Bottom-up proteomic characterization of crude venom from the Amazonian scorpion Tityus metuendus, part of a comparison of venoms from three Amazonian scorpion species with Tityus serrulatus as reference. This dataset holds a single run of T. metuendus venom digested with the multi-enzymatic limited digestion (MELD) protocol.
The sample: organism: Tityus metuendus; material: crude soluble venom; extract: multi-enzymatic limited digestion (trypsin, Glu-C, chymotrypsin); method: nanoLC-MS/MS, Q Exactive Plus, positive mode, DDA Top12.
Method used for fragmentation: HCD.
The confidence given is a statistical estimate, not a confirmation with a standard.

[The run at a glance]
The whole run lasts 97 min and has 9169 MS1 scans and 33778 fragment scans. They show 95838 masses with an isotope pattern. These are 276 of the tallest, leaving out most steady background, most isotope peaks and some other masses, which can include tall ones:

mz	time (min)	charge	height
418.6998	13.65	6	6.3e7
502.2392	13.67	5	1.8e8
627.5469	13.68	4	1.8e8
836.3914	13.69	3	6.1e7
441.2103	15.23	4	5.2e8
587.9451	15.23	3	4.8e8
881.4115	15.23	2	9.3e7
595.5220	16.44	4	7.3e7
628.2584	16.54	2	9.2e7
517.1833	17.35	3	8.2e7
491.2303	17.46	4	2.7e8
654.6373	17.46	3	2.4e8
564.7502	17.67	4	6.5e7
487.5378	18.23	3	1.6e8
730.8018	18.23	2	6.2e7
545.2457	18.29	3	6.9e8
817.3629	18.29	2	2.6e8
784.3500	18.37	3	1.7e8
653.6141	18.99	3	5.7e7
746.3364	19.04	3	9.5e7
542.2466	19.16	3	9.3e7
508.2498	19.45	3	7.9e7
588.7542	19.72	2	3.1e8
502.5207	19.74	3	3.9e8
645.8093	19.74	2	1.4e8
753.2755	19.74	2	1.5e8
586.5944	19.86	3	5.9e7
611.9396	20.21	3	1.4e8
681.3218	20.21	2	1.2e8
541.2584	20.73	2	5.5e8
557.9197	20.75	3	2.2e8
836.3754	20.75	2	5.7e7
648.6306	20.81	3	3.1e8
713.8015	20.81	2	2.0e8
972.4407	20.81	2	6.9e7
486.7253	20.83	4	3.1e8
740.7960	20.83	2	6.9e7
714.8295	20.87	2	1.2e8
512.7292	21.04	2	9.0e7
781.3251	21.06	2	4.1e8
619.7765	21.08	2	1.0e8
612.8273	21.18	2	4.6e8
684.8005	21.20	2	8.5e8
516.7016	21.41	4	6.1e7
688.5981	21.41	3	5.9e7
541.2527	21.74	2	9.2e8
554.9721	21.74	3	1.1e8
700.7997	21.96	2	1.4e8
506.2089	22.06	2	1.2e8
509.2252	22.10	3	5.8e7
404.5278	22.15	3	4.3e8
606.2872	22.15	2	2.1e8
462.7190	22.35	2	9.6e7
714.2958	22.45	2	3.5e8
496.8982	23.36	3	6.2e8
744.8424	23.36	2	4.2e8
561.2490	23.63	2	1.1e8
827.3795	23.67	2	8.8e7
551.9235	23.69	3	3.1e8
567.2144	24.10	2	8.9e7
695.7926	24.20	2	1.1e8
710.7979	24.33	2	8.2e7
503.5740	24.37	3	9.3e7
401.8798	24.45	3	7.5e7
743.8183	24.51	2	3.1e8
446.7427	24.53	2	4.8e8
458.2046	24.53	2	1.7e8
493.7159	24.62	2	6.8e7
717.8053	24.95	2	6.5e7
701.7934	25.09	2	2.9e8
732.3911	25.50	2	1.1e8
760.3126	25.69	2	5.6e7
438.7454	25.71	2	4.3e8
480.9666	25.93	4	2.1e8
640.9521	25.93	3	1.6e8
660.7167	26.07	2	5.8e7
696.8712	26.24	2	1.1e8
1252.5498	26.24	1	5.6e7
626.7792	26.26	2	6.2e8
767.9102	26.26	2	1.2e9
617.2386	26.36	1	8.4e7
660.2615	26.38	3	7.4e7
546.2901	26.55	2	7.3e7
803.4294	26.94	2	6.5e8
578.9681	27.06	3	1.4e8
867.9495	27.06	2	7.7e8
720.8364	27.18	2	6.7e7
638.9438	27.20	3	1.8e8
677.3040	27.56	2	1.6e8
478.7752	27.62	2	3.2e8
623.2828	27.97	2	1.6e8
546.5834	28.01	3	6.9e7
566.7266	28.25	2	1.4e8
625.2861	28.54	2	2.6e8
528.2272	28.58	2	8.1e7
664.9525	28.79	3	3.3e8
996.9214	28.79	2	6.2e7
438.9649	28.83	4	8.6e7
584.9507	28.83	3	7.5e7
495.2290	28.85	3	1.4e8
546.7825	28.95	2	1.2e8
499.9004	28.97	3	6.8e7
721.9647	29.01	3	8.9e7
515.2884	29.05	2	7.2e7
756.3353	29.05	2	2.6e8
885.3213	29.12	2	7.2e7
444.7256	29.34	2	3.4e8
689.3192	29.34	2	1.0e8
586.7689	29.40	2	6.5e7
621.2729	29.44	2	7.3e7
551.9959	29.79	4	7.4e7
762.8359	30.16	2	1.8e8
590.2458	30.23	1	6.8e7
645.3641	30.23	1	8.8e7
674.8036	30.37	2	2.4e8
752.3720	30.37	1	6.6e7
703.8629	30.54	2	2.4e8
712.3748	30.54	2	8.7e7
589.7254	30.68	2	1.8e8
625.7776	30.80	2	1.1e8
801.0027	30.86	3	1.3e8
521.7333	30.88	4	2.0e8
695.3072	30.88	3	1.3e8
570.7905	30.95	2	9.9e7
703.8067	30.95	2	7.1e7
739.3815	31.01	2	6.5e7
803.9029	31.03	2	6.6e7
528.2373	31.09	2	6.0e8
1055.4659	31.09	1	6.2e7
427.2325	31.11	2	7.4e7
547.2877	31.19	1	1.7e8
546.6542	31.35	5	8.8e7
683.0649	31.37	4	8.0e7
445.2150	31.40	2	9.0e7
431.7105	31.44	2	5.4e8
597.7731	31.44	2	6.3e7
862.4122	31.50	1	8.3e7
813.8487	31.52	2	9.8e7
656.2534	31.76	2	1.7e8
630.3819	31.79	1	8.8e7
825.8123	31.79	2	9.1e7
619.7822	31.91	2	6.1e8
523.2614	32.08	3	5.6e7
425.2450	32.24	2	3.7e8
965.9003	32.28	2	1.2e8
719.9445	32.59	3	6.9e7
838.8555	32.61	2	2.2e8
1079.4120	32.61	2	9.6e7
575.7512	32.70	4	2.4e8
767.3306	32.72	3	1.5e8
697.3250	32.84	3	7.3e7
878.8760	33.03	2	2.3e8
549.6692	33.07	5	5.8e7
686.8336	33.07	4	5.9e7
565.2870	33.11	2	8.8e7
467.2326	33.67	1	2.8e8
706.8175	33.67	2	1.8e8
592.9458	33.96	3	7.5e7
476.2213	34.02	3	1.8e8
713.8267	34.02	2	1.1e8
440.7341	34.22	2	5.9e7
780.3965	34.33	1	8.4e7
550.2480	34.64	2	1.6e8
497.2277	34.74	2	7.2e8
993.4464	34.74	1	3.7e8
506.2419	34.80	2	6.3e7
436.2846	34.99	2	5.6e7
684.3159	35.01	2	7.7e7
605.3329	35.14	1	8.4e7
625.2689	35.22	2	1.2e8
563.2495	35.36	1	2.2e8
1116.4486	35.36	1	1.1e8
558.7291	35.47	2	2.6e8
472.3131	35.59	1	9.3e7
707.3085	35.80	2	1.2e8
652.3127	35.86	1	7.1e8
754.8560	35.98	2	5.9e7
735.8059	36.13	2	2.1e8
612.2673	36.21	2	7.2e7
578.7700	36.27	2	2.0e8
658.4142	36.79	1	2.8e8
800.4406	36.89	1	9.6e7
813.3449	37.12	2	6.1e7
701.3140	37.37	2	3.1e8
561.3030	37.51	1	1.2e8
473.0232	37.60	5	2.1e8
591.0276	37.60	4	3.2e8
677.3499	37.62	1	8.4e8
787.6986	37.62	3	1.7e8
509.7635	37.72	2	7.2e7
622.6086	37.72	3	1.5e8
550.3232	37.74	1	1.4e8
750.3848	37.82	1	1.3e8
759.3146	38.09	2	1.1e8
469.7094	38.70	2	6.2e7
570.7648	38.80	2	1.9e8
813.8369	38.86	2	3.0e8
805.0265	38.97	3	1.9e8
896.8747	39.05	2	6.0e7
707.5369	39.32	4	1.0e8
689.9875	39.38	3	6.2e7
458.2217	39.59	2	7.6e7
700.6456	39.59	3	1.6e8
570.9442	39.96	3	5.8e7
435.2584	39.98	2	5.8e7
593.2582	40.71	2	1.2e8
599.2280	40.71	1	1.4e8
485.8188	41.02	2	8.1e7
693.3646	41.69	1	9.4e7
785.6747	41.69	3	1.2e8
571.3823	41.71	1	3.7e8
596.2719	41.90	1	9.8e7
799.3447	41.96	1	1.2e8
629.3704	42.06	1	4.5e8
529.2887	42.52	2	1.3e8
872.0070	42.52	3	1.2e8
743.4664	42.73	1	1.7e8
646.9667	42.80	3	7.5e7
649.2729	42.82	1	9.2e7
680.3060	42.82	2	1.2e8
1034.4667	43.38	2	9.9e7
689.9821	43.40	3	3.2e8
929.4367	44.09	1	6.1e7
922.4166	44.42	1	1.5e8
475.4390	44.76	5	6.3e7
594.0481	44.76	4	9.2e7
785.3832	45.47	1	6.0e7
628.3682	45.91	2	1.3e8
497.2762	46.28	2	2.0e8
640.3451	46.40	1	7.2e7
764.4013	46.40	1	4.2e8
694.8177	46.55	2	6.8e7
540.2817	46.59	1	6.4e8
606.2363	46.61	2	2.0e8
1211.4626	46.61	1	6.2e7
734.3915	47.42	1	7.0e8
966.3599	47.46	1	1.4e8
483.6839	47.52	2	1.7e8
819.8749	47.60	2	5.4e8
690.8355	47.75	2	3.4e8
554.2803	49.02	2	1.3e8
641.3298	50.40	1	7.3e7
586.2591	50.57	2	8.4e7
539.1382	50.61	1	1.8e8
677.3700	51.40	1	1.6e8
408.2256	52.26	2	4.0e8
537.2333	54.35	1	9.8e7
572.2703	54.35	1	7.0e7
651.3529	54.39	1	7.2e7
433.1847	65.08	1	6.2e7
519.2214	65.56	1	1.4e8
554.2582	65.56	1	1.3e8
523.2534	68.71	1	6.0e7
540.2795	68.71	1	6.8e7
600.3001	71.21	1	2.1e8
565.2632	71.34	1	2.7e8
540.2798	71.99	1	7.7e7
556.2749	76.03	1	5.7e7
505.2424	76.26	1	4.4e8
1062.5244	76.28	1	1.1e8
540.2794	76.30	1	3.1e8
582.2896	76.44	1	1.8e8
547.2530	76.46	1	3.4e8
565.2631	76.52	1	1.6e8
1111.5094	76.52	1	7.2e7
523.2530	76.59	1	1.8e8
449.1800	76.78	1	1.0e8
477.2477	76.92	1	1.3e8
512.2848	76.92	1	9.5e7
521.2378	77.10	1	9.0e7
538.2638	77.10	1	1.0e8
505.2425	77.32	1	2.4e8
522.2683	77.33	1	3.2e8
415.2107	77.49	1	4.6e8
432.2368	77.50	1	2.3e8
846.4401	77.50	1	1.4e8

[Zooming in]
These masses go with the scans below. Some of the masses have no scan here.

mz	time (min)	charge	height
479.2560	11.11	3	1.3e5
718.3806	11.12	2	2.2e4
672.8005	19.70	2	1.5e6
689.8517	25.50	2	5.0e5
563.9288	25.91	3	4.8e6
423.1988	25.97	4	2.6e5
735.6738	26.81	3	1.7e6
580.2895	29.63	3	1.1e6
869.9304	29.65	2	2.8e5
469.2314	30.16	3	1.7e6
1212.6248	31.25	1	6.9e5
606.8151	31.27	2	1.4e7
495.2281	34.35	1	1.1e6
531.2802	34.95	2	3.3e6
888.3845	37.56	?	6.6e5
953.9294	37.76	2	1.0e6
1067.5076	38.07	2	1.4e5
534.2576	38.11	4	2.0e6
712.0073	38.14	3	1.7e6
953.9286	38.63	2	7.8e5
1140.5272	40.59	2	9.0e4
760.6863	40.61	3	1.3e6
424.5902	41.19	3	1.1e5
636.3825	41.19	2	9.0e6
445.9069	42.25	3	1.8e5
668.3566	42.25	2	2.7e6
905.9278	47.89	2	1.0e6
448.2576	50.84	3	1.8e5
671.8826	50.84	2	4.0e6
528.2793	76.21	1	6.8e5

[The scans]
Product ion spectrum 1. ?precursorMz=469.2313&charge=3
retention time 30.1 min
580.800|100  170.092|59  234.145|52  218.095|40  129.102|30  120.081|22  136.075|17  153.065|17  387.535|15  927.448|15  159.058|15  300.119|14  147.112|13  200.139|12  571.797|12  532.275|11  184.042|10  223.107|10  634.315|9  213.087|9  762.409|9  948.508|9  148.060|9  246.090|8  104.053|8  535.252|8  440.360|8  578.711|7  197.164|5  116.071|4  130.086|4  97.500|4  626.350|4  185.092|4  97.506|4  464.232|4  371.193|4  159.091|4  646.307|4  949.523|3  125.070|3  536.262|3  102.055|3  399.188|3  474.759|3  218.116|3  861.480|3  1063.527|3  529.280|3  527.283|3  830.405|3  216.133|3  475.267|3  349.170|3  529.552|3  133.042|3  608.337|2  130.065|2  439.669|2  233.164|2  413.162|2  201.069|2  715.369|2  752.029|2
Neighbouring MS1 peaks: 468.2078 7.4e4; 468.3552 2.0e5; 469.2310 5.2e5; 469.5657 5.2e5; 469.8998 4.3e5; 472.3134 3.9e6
Call: NMPDSVKVWDSK, 99%
Assignments:
ion	m/z
y10++	580.800
y2	234.145
a2	218.095
y1-H2O	129.102
y10+++	387.535
internal PDS	300.119
y1	147.112
y10-H2O++	571.797
y9++	532.275
y5	634.315
internal PD	213.087
y6	762.409
y8	948.508
b2	246.090
Imm-M	104.053
y4	535.252
y1-NH3	130.086
internal PDSVKV	626.350
internal PD-CO	185.092
Imm-W	159.091
internal PDSV	399.188
y8++	474.759
y7	861.480
y9	1063.527
internal PDSVK	527.283
y2-H2O	216.133
y3	349.170

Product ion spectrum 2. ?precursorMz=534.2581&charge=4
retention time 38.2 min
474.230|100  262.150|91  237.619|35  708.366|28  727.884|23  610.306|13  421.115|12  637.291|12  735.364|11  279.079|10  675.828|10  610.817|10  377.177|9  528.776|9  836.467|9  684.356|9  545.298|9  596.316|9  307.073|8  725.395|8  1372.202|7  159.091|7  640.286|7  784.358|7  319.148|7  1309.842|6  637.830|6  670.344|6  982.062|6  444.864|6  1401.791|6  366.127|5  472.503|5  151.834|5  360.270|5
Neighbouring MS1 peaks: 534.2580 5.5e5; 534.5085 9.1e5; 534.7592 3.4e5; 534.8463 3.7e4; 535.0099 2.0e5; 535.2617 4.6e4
Call: RSLSTYKYGYMFYPDSR, 99%
Assignments:
ion	m/z
y4	474.230
y2	262.150
y4++	237.619
b6	708.366
b10++	610.306
y5	637.291
b11++	675.828
y3	377.177
b9++	528.776
b7	836.467
b5	545.298
y6	784.358
y5++	319.148

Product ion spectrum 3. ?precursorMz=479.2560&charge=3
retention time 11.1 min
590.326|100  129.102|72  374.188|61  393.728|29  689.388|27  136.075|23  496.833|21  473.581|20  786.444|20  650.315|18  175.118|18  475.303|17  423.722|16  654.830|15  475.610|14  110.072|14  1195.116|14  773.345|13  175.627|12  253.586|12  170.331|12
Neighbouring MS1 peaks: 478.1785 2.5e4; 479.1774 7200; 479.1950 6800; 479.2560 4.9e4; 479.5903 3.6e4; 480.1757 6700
Call: KKDDYPVDTAKR, 99%
Assignments:
ion	m/z
y5	590.326
b2++	129.102
b6++	374.188
y7++	393.728
y6	689.388
Imm-Y	136.075
precursor-NH3+++	473.581
y7	786.444
b5	650.315
y1	175.118
y4	475.303
b7++	423.722

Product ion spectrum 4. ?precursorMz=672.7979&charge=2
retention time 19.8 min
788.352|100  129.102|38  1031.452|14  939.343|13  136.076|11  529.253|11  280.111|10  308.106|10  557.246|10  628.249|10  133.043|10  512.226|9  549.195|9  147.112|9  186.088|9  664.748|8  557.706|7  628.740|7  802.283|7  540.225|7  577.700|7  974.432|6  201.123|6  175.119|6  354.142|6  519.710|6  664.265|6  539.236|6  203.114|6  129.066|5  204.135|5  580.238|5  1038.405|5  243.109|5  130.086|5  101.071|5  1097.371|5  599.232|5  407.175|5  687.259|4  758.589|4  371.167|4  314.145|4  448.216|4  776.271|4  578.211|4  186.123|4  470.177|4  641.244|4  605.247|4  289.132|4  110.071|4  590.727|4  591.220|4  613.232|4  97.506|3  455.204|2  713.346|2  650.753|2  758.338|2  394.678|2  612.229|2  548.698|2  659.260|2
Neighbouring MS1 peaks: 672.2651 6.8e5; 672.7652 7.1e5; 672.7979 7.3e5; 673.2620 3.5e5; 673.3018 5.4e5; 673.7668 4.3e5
Call: AGGQGWPQDASDR, 99%
Assignments:
ion	m/z
y7	788.352
y9	1031.452
a6	529.253
b6	557.246
b3	186.088
y8	974.432
y1	175.119
b5-NH3	354.142
b6-H2O	539.236
b2	129.066
internal GGQ	243.109
a2	101.071
b5	371.167
b4	314.145
y4	448.216
y7++	394.678

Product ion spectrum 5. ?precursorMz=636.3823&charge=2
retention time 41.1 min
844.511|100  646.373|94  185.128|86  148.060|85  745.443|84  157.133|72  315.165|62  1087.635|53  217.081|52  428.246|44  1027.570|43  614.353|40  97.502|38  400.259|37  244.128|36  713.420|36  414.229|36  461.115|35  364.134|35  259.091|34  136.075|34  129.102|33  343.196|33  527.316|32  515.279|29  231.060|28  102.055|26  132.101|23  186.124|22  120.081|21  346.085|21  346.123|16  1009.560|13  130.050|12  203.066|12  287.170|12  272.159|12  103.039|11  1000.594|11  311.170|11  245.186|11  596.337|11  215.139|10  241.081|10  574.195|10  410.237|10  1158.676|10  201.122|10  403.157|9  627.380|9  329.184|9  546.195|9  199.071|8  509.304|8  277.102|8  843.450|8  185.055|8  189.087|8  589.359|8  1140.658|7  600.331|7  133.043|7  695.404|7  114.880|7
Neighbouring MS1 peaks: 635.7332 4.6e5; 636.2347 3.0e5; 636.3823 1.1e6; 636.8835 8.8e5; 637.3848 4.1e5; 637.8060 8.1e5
Call: IASGVVVGKDTLL, 99%
Assignments:
ion	m/z
y8	844.511
y6	646.373
b2	185.128
y7	745.443
a2	157.133
internal ASGV	315.165
y11	1087.635
internal DT	217.081
b5	428.246
b11	1027.570
internal KD	244.128
internal SGVV	343.196
b6	527.316
y1	132.101
internal GK	186.124
b11-H2O	1009.560
b3	272.159
y10	1000.594
b4-H2O	311.170
y2	245.186
internal TL	215.139
b5-H2O	410.237
y12	1158.676
precursor-H2O++	627.380
b4	329.184
internal DT-H2O	199.071
b6-H2O	509.304
internal DT-CO	189.087
y5	589.359
b12	1140.658

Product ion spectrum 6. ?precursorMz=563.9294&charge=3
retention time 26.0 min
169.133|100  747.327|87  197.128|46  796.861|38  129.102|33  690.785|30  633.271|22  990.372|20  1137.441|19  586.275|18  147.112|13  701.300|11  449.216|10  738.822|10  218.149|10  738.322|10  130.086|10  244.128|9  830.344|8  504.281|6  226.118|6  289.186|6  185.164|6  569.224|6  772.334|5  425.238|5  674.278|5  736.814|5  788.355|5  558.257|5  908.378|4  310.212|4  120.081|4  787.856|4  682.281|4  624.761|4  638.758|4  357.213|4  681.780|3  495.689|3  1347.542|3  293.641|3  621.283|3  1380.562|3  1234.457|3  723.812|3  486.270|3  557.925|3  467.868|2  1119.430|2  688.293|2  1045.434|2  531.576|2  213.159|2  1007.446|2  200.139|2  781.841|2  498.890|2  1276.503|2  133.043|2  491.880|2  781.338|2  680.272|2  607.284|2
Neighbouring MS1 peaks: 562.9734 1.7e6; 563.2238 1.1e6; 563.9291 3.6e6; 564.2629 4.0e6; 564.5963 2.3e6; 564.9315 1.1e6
Call: PVIDKFCEDHCAAKN, 90%
Assignments:
ion	m/z
a2	169.133
y13++	747.327
b2	197.128
y14++	796.861
y12++	690.785
y11++	633.271
y9	990.372
y10	1137.441
y13-H2O++ M+1	738.822
y13-H2O++	738.322
y2-NH3	244.128
internal IDKF	504.281
internal VI-CO	185.164
y10++	569.224
b4	425.238
y14-H2O++ M+1	788.355
precursor-NH3+++	558.257
b3	310.212
Imm-F	120.081
y14-H2O++	787.856
y12-H2O++ M+1	682.281
y11-NH3++	624.761
internal IDK	357.213
y12-H2O++	681.780
y9++	495.689
y12	1380.562
precursor-H2O+++	557.925
y10-H2O	1119.430
y14+++	531.576
internal VI	213.159
internal AK	200.139

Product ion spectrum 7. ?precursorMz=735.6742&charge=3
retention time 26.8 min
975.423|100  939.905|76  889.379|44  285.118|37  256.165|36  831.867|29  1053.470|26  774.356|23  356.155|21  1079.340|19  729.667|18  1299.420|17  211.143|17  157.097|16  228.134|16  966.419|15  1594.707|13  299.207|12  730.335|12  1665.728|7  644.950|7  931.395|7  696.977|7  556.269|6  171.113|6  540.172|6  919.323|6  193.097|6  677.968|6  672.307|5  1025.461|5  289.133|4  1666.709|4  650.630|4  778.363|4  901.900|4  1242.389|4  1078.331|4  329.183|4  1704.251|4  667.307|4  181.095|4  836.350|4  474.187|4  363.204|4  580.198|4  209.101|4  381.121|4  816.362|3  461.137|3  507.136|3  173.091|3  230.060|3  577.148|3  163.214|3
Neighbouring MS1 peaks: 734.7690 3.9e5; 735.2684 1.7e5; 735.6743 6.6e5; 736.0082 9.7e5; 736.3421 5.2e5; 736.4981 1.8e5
Call: VGVATDDSQYNERVDTVAHE, 99%
Assignments:
ion	m/z
y17++	975.423
y16++	939.905
y15++	889.379
y2	285.118
b3	256.165
y14++	831.867
y19++	1053.470
y13++	774.356
y3	356.155
precursor-H2O+++	729.667
b2	157.097
internal GVA	228.134
y17-H2O++	966.419
y16-NH3++	931.395
y5	556.269
internal VA	171.113
internal GVAT	329.183
internal AH	209.101
b15-H2O++	816.362
internal AT	173.091

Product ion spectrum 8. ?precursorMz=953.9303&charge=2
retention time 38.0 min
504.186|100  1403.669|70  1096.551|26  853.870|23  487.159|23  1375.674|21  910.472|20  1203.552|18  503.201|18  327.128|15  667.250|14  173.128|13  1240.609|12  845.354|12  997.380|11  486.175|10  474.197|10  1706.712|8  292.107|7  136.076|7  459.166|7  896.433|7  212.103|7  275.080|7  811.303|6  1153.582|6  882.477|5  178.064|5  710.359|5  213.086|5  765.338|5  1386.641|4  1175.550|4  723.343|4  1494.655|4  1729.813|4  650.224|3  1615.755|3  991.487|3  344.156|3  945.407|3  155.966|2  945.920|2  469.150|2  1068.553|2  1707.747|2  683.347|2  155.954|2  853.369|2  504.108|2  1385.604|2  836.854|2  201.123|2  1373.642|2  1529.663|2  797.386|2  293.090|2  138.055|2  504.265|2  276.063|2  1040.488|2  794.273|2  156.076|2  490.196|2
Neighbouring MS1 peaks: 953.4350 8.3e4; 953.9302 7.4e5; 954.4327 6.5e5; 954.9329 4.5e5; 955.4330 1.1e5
Call: SLPDNRNIWGSYPNNCG, 99%
Assignments:
ion	m/z
y5	504.186
b12	1403.669
b9	1096.551
y15++	853.870
y5-NH3	487.159
a12	1375.674
b8	910.472
internal PDN	327.128
y6	667.250
a2	173.128
b11	1240.609
y15-NH3++	845.354
y9	997.380
Imm-Y	136.076
internal PN	212.103
y3-H2O	275.080
y8	811.303
b10	1153.582
a8	882.477
internal PDNRNI	710.359
internal PD	213.086
b12-NH3	1386.641
y13	1494.655
y6-NH3	650.224
precursor-NH3++	945.407
a9	1068.553
b6	683.347
b2	201.123
b7	797.386
y3	293.090
y3-NH3	276.063
y8-NH3	794.273

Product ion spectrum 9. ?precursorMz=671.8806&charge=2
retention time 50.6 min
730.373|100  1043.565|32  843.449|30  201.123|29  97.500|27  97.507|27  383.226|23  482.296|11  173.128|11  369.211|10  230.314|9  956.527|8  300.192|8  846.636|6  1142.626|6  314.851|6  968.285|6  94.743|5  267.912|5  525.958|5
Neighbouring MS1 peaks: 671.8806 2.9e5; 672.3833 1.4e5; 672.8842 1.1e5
Call: SLVSLIPDETLR, 90%
Assignments:
ion	m/z
y6	730.373
y9	1043.565
y7	843.449
b2	201.123
b5-H2O	482.296
a2	173.128
b4-H2O	369.211
y8	956.527
b3	300.192
y10	1142.626

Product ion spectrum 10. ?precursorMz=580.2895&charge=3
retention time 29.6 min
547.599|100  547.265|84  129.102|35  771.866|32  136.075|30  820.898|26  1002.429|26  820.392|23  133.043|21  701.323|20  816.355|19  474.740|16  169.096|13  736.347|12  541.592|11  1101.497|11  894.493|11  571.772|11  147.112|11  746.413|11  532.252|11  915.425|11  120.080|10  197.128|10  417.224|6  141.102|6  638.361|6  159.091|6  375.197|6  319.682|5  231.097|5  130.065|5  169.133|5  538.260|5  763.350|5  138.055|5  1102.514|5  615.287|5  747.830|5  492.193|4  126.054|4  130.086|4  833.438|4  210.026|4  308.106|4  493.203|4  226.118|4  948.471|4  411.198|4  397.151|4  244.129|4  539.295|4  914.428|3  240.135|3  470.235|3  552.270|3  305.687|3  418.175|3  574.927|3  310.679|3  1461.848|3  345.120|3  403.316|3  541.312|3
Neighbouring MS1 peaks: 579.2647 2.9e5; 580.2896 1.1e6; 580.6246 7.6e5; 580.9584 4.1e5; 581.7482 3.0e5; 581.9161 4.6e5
Call: VPANQKVWDYYNNK, 99%
Assignments:
ion	m/z
y13+++ M+1	547.599
y13+++	547.265
y1-H2O	129.102
y12++	771.866
Imm-Y	136.075
y13++ M+1	820.898
y7	1002.429
y13++	820.392
y5	701.323
y6	816.355
y11++	736.347
y8	1101.497
y1	147.112
b2	197.128
b6	638.361
Imm-W	159.091
y3	375.197
b6++	319.682
a2	169.133
y4	538.260
y12-NH3++	763.350
y1-NH3	130.086
y7-NH3++	493.203
internal PANQ	411.198
y2-NH3	244.129
internal PANQK	539.295
b6-H2O++	310.679

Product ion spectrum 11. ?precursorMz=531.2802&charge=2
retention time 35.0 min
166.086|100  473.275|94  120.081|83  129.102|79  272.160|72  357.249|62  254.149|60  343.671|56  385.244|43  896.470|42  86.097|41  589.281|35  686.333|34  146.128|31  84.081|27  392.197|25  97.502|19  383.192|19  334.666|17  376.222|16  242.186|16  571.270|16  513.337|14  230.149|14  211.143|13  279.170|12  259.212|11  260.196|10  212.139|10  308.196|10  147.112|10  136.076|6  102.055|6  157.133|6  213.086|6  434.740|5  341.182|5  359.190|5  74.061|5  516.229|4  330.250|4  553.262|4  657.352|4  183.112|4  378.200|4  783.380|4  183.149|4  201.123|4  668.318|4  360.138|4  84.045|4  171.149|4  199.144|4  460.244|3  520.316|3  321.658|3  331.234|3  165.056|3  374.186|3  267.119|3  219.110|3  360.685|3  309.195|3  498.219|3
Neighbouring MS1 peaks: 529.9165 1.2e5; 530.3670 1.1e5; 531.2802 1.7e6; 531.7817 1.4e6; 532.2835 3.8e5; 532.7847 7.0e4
Call: TKETEPPLF, 98%
Assignments:
ion	m/z
y1	166.086
y4	473.275
Imm-F	120.081
b6++	343.671
b8	896.470
Imm-L/I	86.097
b5	589.281
b6	686.333
Imm-K-NH3	84.081
b7++	392.197
b7-H2O++	383.192
b6-H2O++	334.666
y3	376.222
b5-H2O	571.270
b2	230.149
internal PL	211.143
y2	279.170
b2-H2O	212.139
internal PPL	308.196
Imm-E	102.055
b3-H2O	341.182
b3	359.190
a1	74.061
b7	783.380
internal PL-CO	183.149
b6-H2O	668.318
internal ETE	360.138
Imm-E-H2O	84.045
b4	460.244

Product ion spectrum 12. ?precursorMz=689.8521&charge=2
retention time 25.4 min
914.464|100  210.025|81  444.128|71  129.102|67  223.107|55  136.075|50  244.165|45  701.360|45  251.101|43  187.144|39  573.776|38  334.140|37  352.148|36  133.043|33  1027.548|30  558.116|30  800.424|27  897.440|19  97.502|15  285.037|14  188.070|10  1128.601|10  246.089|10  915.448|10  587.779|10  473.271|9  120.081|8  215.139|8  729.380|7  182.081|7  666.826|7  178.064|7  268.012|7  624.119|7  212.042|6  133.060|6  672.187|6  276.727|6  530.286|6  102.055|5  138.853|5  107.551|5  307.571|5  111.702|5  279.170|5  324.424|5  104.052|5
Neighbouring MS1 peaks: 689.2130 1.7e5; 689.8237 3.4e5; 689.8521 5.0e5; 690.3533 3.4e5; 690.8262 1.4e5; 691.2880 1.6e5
Call: SYTINVNNTGAPK, 99%
Assignments:
ion	m/z
y9	914.464
y1-H2O	129.102
a2	223.107
Imm-Y	136.075
y2	244.165
y7	701.360
b2	251.101
internal TI-CO	187.144
b3-H2O	334.140
b3	352.148
y10	1027.548
y8	800.424
y9-NH3	897.440
y11	1128.601
y5	473.271
internal TI	215.139

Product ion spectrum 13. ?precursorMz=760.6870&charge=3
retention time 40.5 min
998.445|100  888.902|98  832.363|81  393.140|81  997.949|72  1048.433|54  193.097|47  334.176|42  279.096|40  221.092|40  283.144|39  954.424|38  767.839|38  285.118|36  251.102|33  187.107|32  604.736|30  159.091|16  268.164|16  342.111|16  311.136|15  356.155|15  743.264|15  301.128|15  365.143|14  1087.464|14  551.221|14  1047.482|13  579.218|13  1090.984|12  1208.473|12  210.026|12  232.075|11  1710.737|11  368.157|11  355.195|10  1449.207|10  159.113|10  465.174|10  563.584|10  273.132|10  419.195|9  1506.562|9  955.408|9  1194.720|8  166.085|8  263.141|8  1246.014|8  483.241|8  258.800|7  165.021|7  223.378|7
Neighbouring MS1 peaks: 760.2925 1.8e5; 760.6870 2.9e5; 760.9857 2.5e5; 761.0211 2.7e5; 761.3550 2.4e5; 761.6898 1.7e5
Call: VSVSMIESDYNERVDTVAHE, 90%
Assignments:
ion	m/z
y15++	888.902
y14++	832.363
internal DYN	393.140
y16++	954.424
y13++	767.839
y2	285.118
b2	187.107
b3-H2O	268.164
y3	356.155
y18++	1047.482
y19++	1090.984
b4-H2O	355.195
a2	159.113

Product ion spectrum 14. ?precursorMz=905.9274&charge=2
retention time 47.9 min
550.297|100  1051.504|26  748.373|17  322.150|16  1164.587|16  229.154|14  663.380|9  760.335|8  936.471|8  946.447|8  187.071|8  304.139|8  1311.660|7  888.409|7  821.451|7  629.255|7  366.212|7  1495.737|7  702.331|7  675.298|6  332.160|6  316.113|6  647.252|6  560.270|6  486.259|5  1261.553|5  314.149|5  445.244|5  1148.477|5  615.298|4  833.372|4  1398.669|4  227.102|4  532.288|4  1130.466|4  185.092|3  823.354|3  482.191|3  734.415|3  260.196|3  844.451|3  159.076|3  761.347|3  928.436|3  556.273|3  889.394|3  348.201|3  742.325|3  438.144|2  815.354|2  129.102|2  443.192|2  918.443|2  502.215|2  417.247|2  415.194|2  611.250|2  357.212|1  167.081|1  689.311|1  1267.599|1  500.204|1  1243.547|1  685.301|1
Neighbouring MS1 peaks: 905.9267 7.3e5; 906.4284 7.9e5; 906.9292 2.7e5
Call: ADEPSFIDDSAIPSHPL, 99%
Assignments:
ion	m/z
y5	550.297
y10	1051.504
y14++	748.373
internal PSH	322.150
y11	1164.587
y2	229.154
y6	663.380
y9	936.471
b2	187.071
internal PSH-H2O	304.139
y12	1311.660
y8	821.451
b6-H2O	629.255
y3	366.212
y14	1495.737
internal PSFIDD	675.298
internal PSF	332.160
b3	316.113
internal PSFID	560.270
b12	1261.553
internal PSF-H2O	314.149
internal PSFI	445.244
b11	1148.477
internal EP	227.102
y5-H2O	532.288
b11-H2O	1130.466
internal PS	185.092
b5-H2O	482.191
y7	734.415
a2	159.076
y3-H2O	348.201
internal PS-H2O	167.081
b12-H2O	1243.547

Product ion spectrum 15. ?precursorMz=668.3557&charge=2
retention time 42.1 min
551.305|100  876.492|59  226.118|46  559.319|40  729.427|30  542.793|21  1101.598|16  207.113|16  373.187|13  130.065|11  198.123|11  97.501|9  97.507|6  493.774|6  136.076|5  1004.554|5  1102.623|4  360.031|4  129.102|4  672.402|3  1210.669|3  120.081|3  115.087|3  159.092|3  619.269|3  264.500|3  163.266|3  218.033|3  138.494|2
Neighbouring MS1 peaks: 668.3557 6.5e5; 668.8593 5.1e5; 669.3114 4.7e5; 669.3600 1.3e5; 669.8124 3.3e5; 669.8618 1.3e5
Call: AYPQFGLPVTSR, 99%
Assignments:
ion	m/z
y10++	551.305
y8	876.492
internal PQ	226.118
y5	559.319
y7	729.427
y10-NH3++	542.793
y10	1101.598
a2	207.113
internal PQF	373.187
internal PQ-CO	198.123
y9-H2O++	493.774
Imm-Y	136.076
y9	1004.554
y6	672.402
Imm-F	120.081

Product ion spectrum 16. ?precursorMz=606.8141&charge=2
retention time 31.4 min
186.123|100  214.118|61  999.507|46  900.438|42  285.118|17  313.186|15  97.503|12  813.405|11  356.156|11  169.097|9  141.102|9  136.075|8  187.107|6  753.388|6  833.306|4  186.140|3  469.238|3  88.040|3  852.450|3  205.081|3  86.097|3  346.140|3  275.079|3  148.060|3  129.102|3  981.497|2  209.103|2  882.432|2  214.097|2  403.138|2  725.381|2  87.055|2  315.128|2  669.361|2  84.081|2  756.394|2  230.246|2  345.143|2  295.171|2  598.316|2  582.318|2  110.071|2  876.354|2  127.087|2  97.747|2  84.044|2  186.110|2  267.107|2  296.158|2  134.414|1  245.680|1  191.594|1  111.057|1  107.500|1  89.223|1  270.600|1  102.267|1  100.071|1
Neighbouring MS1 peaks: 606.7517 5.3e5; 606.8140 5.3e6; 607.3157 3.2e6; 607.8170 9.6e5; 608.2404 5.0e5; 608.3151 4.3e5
Call: NVVSGSSLLAHE, 99%
Assignments:
ion	m/z
a2	186.123
b2	214.118
y10	999.507
y9	900.438
y2	285.118
b3	313.186
y8	813.405
y3	356.156
internal VS-H2O	169.097
internal VS	187.107
y4	469.238
Imm-L/I	86.097
y1	148.060
y10-H2O	981.497
internal AH	209.103
y9-H2O	882.432
a1	87.055
y6	669.361
y7	756.394
b3-H2O	295.171
y5	582.318
Imm-H	110.071
Imm-E-H2O	84.044
y2-H2O	267.107
b3-NH3	296.158

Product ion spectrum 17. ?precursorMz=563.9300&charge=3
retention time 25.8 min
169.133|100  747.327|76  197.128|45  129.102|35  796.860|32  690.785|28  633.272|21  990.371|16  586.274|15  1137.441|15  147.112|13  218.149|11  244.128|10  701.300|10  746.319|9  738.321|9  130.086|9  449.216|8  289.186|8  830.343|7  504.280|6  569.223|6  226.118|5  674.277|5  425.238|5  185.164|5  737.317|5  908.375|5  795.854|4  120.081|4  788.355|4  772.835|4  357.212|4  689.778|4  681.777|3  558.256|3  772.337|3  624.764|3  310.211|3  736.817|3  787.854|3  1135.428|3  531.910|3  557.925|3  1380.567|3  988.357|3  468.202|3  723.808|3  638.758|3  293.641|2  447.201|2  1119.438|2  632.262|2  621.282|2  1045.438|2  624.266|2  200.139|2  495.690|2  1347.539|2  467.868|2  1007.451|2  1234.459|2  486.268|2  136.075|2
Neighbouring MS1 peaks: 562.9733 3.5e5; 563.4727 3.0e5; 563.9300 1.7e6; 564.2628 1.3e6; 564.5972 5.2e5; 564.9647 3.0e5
The same precursor as scan 6 and at about the same time. Recurring here: scan 6's y9++, y10, y10++, y11++, y12, y12++, y13++ and y14++.
Call: PVIDKFCEDHCAAKN, 90%
Assignments:
ion	m/z
a2	169.133
y13++	747.327
b2	197.128
y14++	796.860
y12++	690.785
y11++	633.272
y9	990.371
y10	1137.441
y2-NH3	244.128
y13-H2O++	738.321
internal IDKF	504.280
y10++	569.223
b4	425.238
Imm-F	120.081
y14-H2O++ M+1	788.355
internal IDK	357.212
y12-H2O++	681.777
precursor-NH3+++	558.256
y11-NH3++	624.764
b3	310.211
y14-H2O++	787.854
precursor-H2O+++	557.925
y12	1380.567
y10-H2O	1119.438
y11-H2O++	624.266
internal AK	200.139
y9++	495.690

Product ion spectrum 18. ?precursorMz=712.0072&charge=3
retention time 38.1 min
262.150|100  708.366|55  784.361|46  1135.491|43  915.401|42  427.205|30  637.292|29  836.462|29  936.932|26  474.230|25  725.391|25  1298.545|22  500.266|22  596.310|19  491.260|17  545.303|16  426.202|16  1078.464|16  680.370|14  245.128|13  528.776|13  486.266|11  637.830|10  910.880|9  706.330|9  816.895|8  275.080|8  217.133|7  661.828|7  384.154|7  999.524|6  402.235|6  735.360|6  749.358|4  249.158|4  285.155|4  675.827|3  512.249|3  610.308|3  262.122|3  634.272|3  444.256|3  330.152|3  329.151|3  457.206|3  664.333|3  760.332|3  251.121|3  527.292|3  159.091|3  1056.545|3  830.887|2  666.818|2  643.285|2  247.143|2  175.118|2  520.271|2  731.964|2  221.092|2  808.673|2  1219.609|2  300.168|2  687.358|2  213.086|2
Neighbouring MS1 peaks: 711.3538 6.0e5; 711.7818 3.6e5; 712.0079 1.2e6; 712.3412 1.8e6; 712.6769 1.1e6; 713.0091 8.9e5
Same neutral mass as scan 2, at another charge and at about the same time. The peaks in common include scan 2's b7, b9++, b10++, b11++, y2, y4, y5 and y6.
Call: RSLSTYKYGYMFYPDSR, 99%
Assignments:
ion	m/z
y2	262.150
b6	708.366
y6	784.361
y9	1135.491
y7	915.401
y5	637.292
b7	836.462
b15++	936.932
y4	474.230
y10	1298.545
b8++	500.266
b8-H2O++	491.260
b5	545.303
y8	1078.464
a6	680.370
b9++	528.776
precursor-NH3+++	706.330
internal YGY	384.154
b8	999.524
b12++	749.358
b11++	675.827
internal YKYG	512.249
b10++	610.308
b4	444.256
y4-NH3	457.206
b5-H2O	527.292
b9	1056.545
b13++	830.887
b11-H2O++	666.818
y1	175.118
internal YG	221.092
b10	1219.609
internal PD	213.086

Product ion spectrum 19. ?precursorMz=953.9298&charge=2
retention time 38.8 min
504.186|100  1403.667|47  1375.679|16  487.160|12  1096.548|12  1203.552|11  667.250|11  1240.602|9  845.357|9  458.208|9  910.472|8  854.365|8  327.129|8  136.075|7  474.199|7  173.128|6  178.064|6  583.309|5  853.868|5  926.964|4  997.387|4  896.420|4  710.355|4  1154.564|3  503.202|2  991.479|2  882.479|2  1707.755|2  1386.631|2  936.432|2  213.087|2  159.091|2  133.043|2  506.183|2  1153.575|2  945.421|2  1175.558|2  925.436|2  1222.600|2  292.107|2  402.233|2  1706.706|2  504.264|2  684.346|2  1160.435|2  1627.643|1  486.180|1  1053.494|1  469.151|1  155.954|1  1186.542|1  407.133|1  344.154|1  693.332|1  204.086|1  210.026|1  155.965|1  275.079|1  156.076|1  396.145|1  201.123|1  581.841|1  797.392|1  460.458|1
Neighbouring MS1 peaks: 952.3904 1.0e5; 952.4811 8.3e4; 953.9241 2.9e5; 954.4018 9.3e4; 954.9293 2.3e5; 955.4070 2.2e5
The same precursor as scan 8. The peaks in common include scan 8's b9, b10, b11, b12, y5, y6, y9 and y15++.
Call: SLPDNRNIWGSYPNNCG, 99%
Assignments:
ion	m/z
y5	504.186
b12	1403.667
a12	1375.679
y5-NH3	487.160
b9	1096.548
y6	667.250
b11	1240.602
y15-NH3++	845.357
b8	910.472
y15++ M+1	854.365
internal PDN	327.129
Imm-Y	136.075
a2	173.128
y15++	853.868
y9	997.387
internal PDNRNI	710.355
a8	882.479
b12-NH3	1386.631
internal PD	213.087
Imm-W	159.091
b10	1153.575
precursor-NH3++	945.421
b11-H2O	1222.600
y4	407.133
b12-H2O++	693.332
y3-H2O	275.079
b2	201.123
b7	797.392

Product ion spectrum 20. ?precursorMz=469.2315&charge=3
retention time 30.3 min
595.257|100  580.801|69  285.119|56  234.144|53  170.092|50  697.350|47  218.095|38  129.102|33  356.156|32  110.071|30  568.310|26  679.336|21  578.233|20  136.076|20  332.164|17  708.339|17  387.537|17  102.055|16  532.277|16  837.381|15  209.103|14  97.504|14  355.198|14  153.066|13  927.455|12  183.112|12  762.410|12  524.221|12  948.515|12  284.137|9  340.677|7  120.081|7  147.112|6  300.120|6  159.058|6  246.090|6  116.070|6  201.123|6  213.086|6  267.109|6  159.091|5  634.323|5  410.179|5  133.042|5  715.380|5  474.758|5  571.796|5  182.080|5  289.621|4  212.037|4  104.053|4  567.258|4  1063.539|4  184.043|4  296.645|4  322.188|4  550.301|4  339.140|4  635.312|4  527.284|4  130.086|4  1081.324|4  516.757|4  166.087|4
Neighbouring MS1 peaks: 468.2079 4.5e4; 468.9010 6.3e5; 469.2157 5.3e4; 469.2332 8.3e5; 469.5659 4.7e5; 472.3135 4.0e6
The same precursor as scan 1 and at about the same time. Shared peaks include scan 1's y5, y6, y8, y8++, y9, y9++, y10++ and y10+++.
Call: NMPDSVKVWDSK, 99%
Assignments:
ion	m/z
y10++	580.801
y2	234.144
a2	218.095
y1-H2O	129.102
y10+++	387.537
y9++	532.277
y6	762.410
y8	948.515
y1	147.112
internal PDS	300.120
b2	246.090
Imm-W	159.091
y5	634.323
y8++	474.758
y10-H2O++	571.796
Imm-M	104.053
y9	1063.539
internal PDSVK	527.284
y1-NH3	130.086
y3-H2O++	166.087

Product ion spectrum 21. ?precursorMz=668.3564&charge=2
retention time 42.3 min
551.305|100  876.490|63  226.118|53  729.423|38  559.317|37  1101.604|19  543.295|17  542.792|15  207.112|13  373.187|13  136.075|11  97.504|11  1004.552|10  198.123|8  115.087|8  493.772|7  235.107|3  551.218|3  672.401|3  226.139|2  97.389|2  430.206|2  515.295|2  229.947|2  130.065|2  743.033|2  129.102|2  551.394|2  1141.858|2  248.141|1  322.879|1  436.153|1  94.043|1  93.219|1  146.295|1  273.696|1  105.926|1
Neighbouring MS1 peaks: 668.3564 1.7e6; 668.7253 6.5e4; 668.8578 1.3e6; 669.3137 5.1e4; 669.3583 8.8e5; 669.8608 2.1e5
The same precursor as scan 15 and at about the same time. Recurring here: scan 15's y5, y6, y7, y8, y9, y10 and y10++.
Call: AYPQFGLPVTSR, 99%
Assignments:
ion	m/z
y10++	551.305
y8	876.490
internal PQ	226.118
y7	729.423
y5	559.317
y10	1101.604
internal PQFGL	543.295
y10-NH3++	542.792
a2	207.112
internal PQF	373.187
Imm-Y	136.075
y9	1004.552
internal PQ-CO	198.123
y9-H2O++	493.772
b2	235.107
y6	672.401
internal PQFG	430.206

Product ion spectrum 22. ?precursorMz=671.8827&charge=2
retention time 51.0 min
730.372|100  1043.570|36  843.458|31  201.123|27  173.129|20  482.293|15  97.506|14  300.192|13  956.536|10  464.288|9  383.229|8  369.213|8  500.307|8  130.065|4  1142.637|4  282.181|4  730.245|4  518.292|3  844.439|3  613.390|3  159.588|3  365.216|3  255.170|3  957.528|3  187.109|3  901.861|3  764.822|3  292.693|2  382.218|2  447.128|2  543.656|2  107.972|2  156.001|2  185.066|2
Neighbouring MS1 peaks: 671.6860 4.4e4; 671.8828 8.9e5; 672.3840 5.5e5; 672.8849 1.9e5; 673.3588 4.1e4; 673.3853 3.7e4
Same precursor as scan 9 and at about the same time. Recurring here: scan 9's b2, b3, y6, y7, y8, y9 and y10.
Call: SLVSLIPDETLR, 99%
Assignments:
ion	m/z
y6	730.372
y9	1043.570
y7	843.458
b2	201.123
a2	173.129
b5-H2O	482.293
b3	300.192
y8	956.536
b4-H2O	369.213
b5	500.307
y10	1142.637
b3-H2O	282.181
y4	518.292
b6	613.390
internal VS	187.109

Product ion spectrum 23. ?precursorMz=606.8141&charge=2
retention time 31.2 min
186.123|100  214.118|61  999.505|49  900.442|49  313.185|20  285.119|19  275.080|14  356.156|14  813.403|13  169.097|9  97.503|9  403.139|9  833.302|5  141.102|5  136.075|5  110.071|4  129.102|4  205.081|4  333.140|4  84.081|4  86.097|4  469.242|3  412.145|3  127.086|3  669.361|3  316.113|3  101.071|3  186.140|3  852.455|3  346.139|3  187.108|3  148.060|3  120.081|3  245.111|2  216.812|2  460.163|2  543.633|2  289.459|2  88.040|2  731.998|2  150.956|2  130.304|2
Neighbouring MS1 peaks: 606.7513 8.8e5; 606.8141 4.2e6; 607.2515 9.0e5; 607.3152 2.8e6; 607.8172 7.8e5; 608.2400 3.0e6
The same precursor as scan 16 and at about the same time. Recurring here: scan 16's y1, y2, y3, y4, y6, y8, y9 and y10.
Call: NVVSGSSLLAHE, 99%
Assignments:
ion	m/z
a2	186.123
b2	214.118
y10	999.505
y9	900.442
b3	313.185
y2	285.119
y3	356.156
y8	813.403
internal VS-H2O	169.097
Imm-H	110.071
Imm-L/I	86.097
y4	469.242
y6	669.361
internal VS	187.108
y1	148.060

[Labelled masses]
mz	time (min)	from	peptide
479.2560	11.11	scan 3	KKDDYPVDTAKR
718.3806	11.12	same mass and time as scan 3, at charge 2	KKDDYPVDTAKR
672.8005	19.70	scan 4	AGGQGWPQDASDR
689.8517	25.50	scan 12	SYTINVNNTGAPK
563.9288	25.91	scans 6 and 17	PVIDKFCEDHCAAKN
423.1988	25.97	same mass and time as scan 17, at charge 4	PVIDKFCEDHCAAKN
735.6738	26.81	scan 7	VGVATDDSQYNERVDTVAHE
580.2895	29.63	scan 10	VPANQKVWDYYNNK
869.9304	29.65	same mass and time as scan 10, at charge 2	VPANQKVWDYYNNK
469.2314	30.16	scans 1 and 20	NMPDSVKVWDSK
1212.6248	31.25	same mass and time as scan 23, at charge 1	NVVSGSSLLAHE
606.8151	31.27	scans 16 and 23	NVVSGSSLLAHE
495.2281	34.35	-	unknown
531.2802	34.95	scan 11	TKETEPPLF
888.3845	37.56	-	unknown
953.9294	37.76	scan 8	SLPDNRNIWGSYPNNCG
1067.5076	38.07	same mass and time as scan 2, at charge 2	RSLSTYKYGYMFYPDSR
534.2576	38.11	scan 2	RSLSTYKYGYMFYPDSR
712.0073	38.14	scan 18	RSLSTYKYGYMFYPDSR
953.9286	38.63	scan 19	SLPDNRNIWGSYPNNCG
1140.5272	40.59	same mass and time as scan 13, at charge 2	VSVSMIESDYNERVDTVAHE
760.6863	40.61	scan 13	VSVSMIESDYNERVDTVAHE
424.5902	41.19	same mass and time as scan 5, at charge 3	IASGVVVGKDTLL
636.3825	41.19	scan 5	IASGVVVGKDTLL
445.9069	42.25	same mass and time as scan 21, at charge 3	AYPQFGLPVTSR
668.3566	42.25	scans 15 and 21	AYPQFGLPVTSR
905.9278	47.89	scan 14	ADEPSFIDDSAIPSHPL
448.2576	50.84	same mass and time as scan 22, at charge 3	SLVSLIPDETLR
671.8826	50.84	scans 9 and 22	SLVSLIPDETLR
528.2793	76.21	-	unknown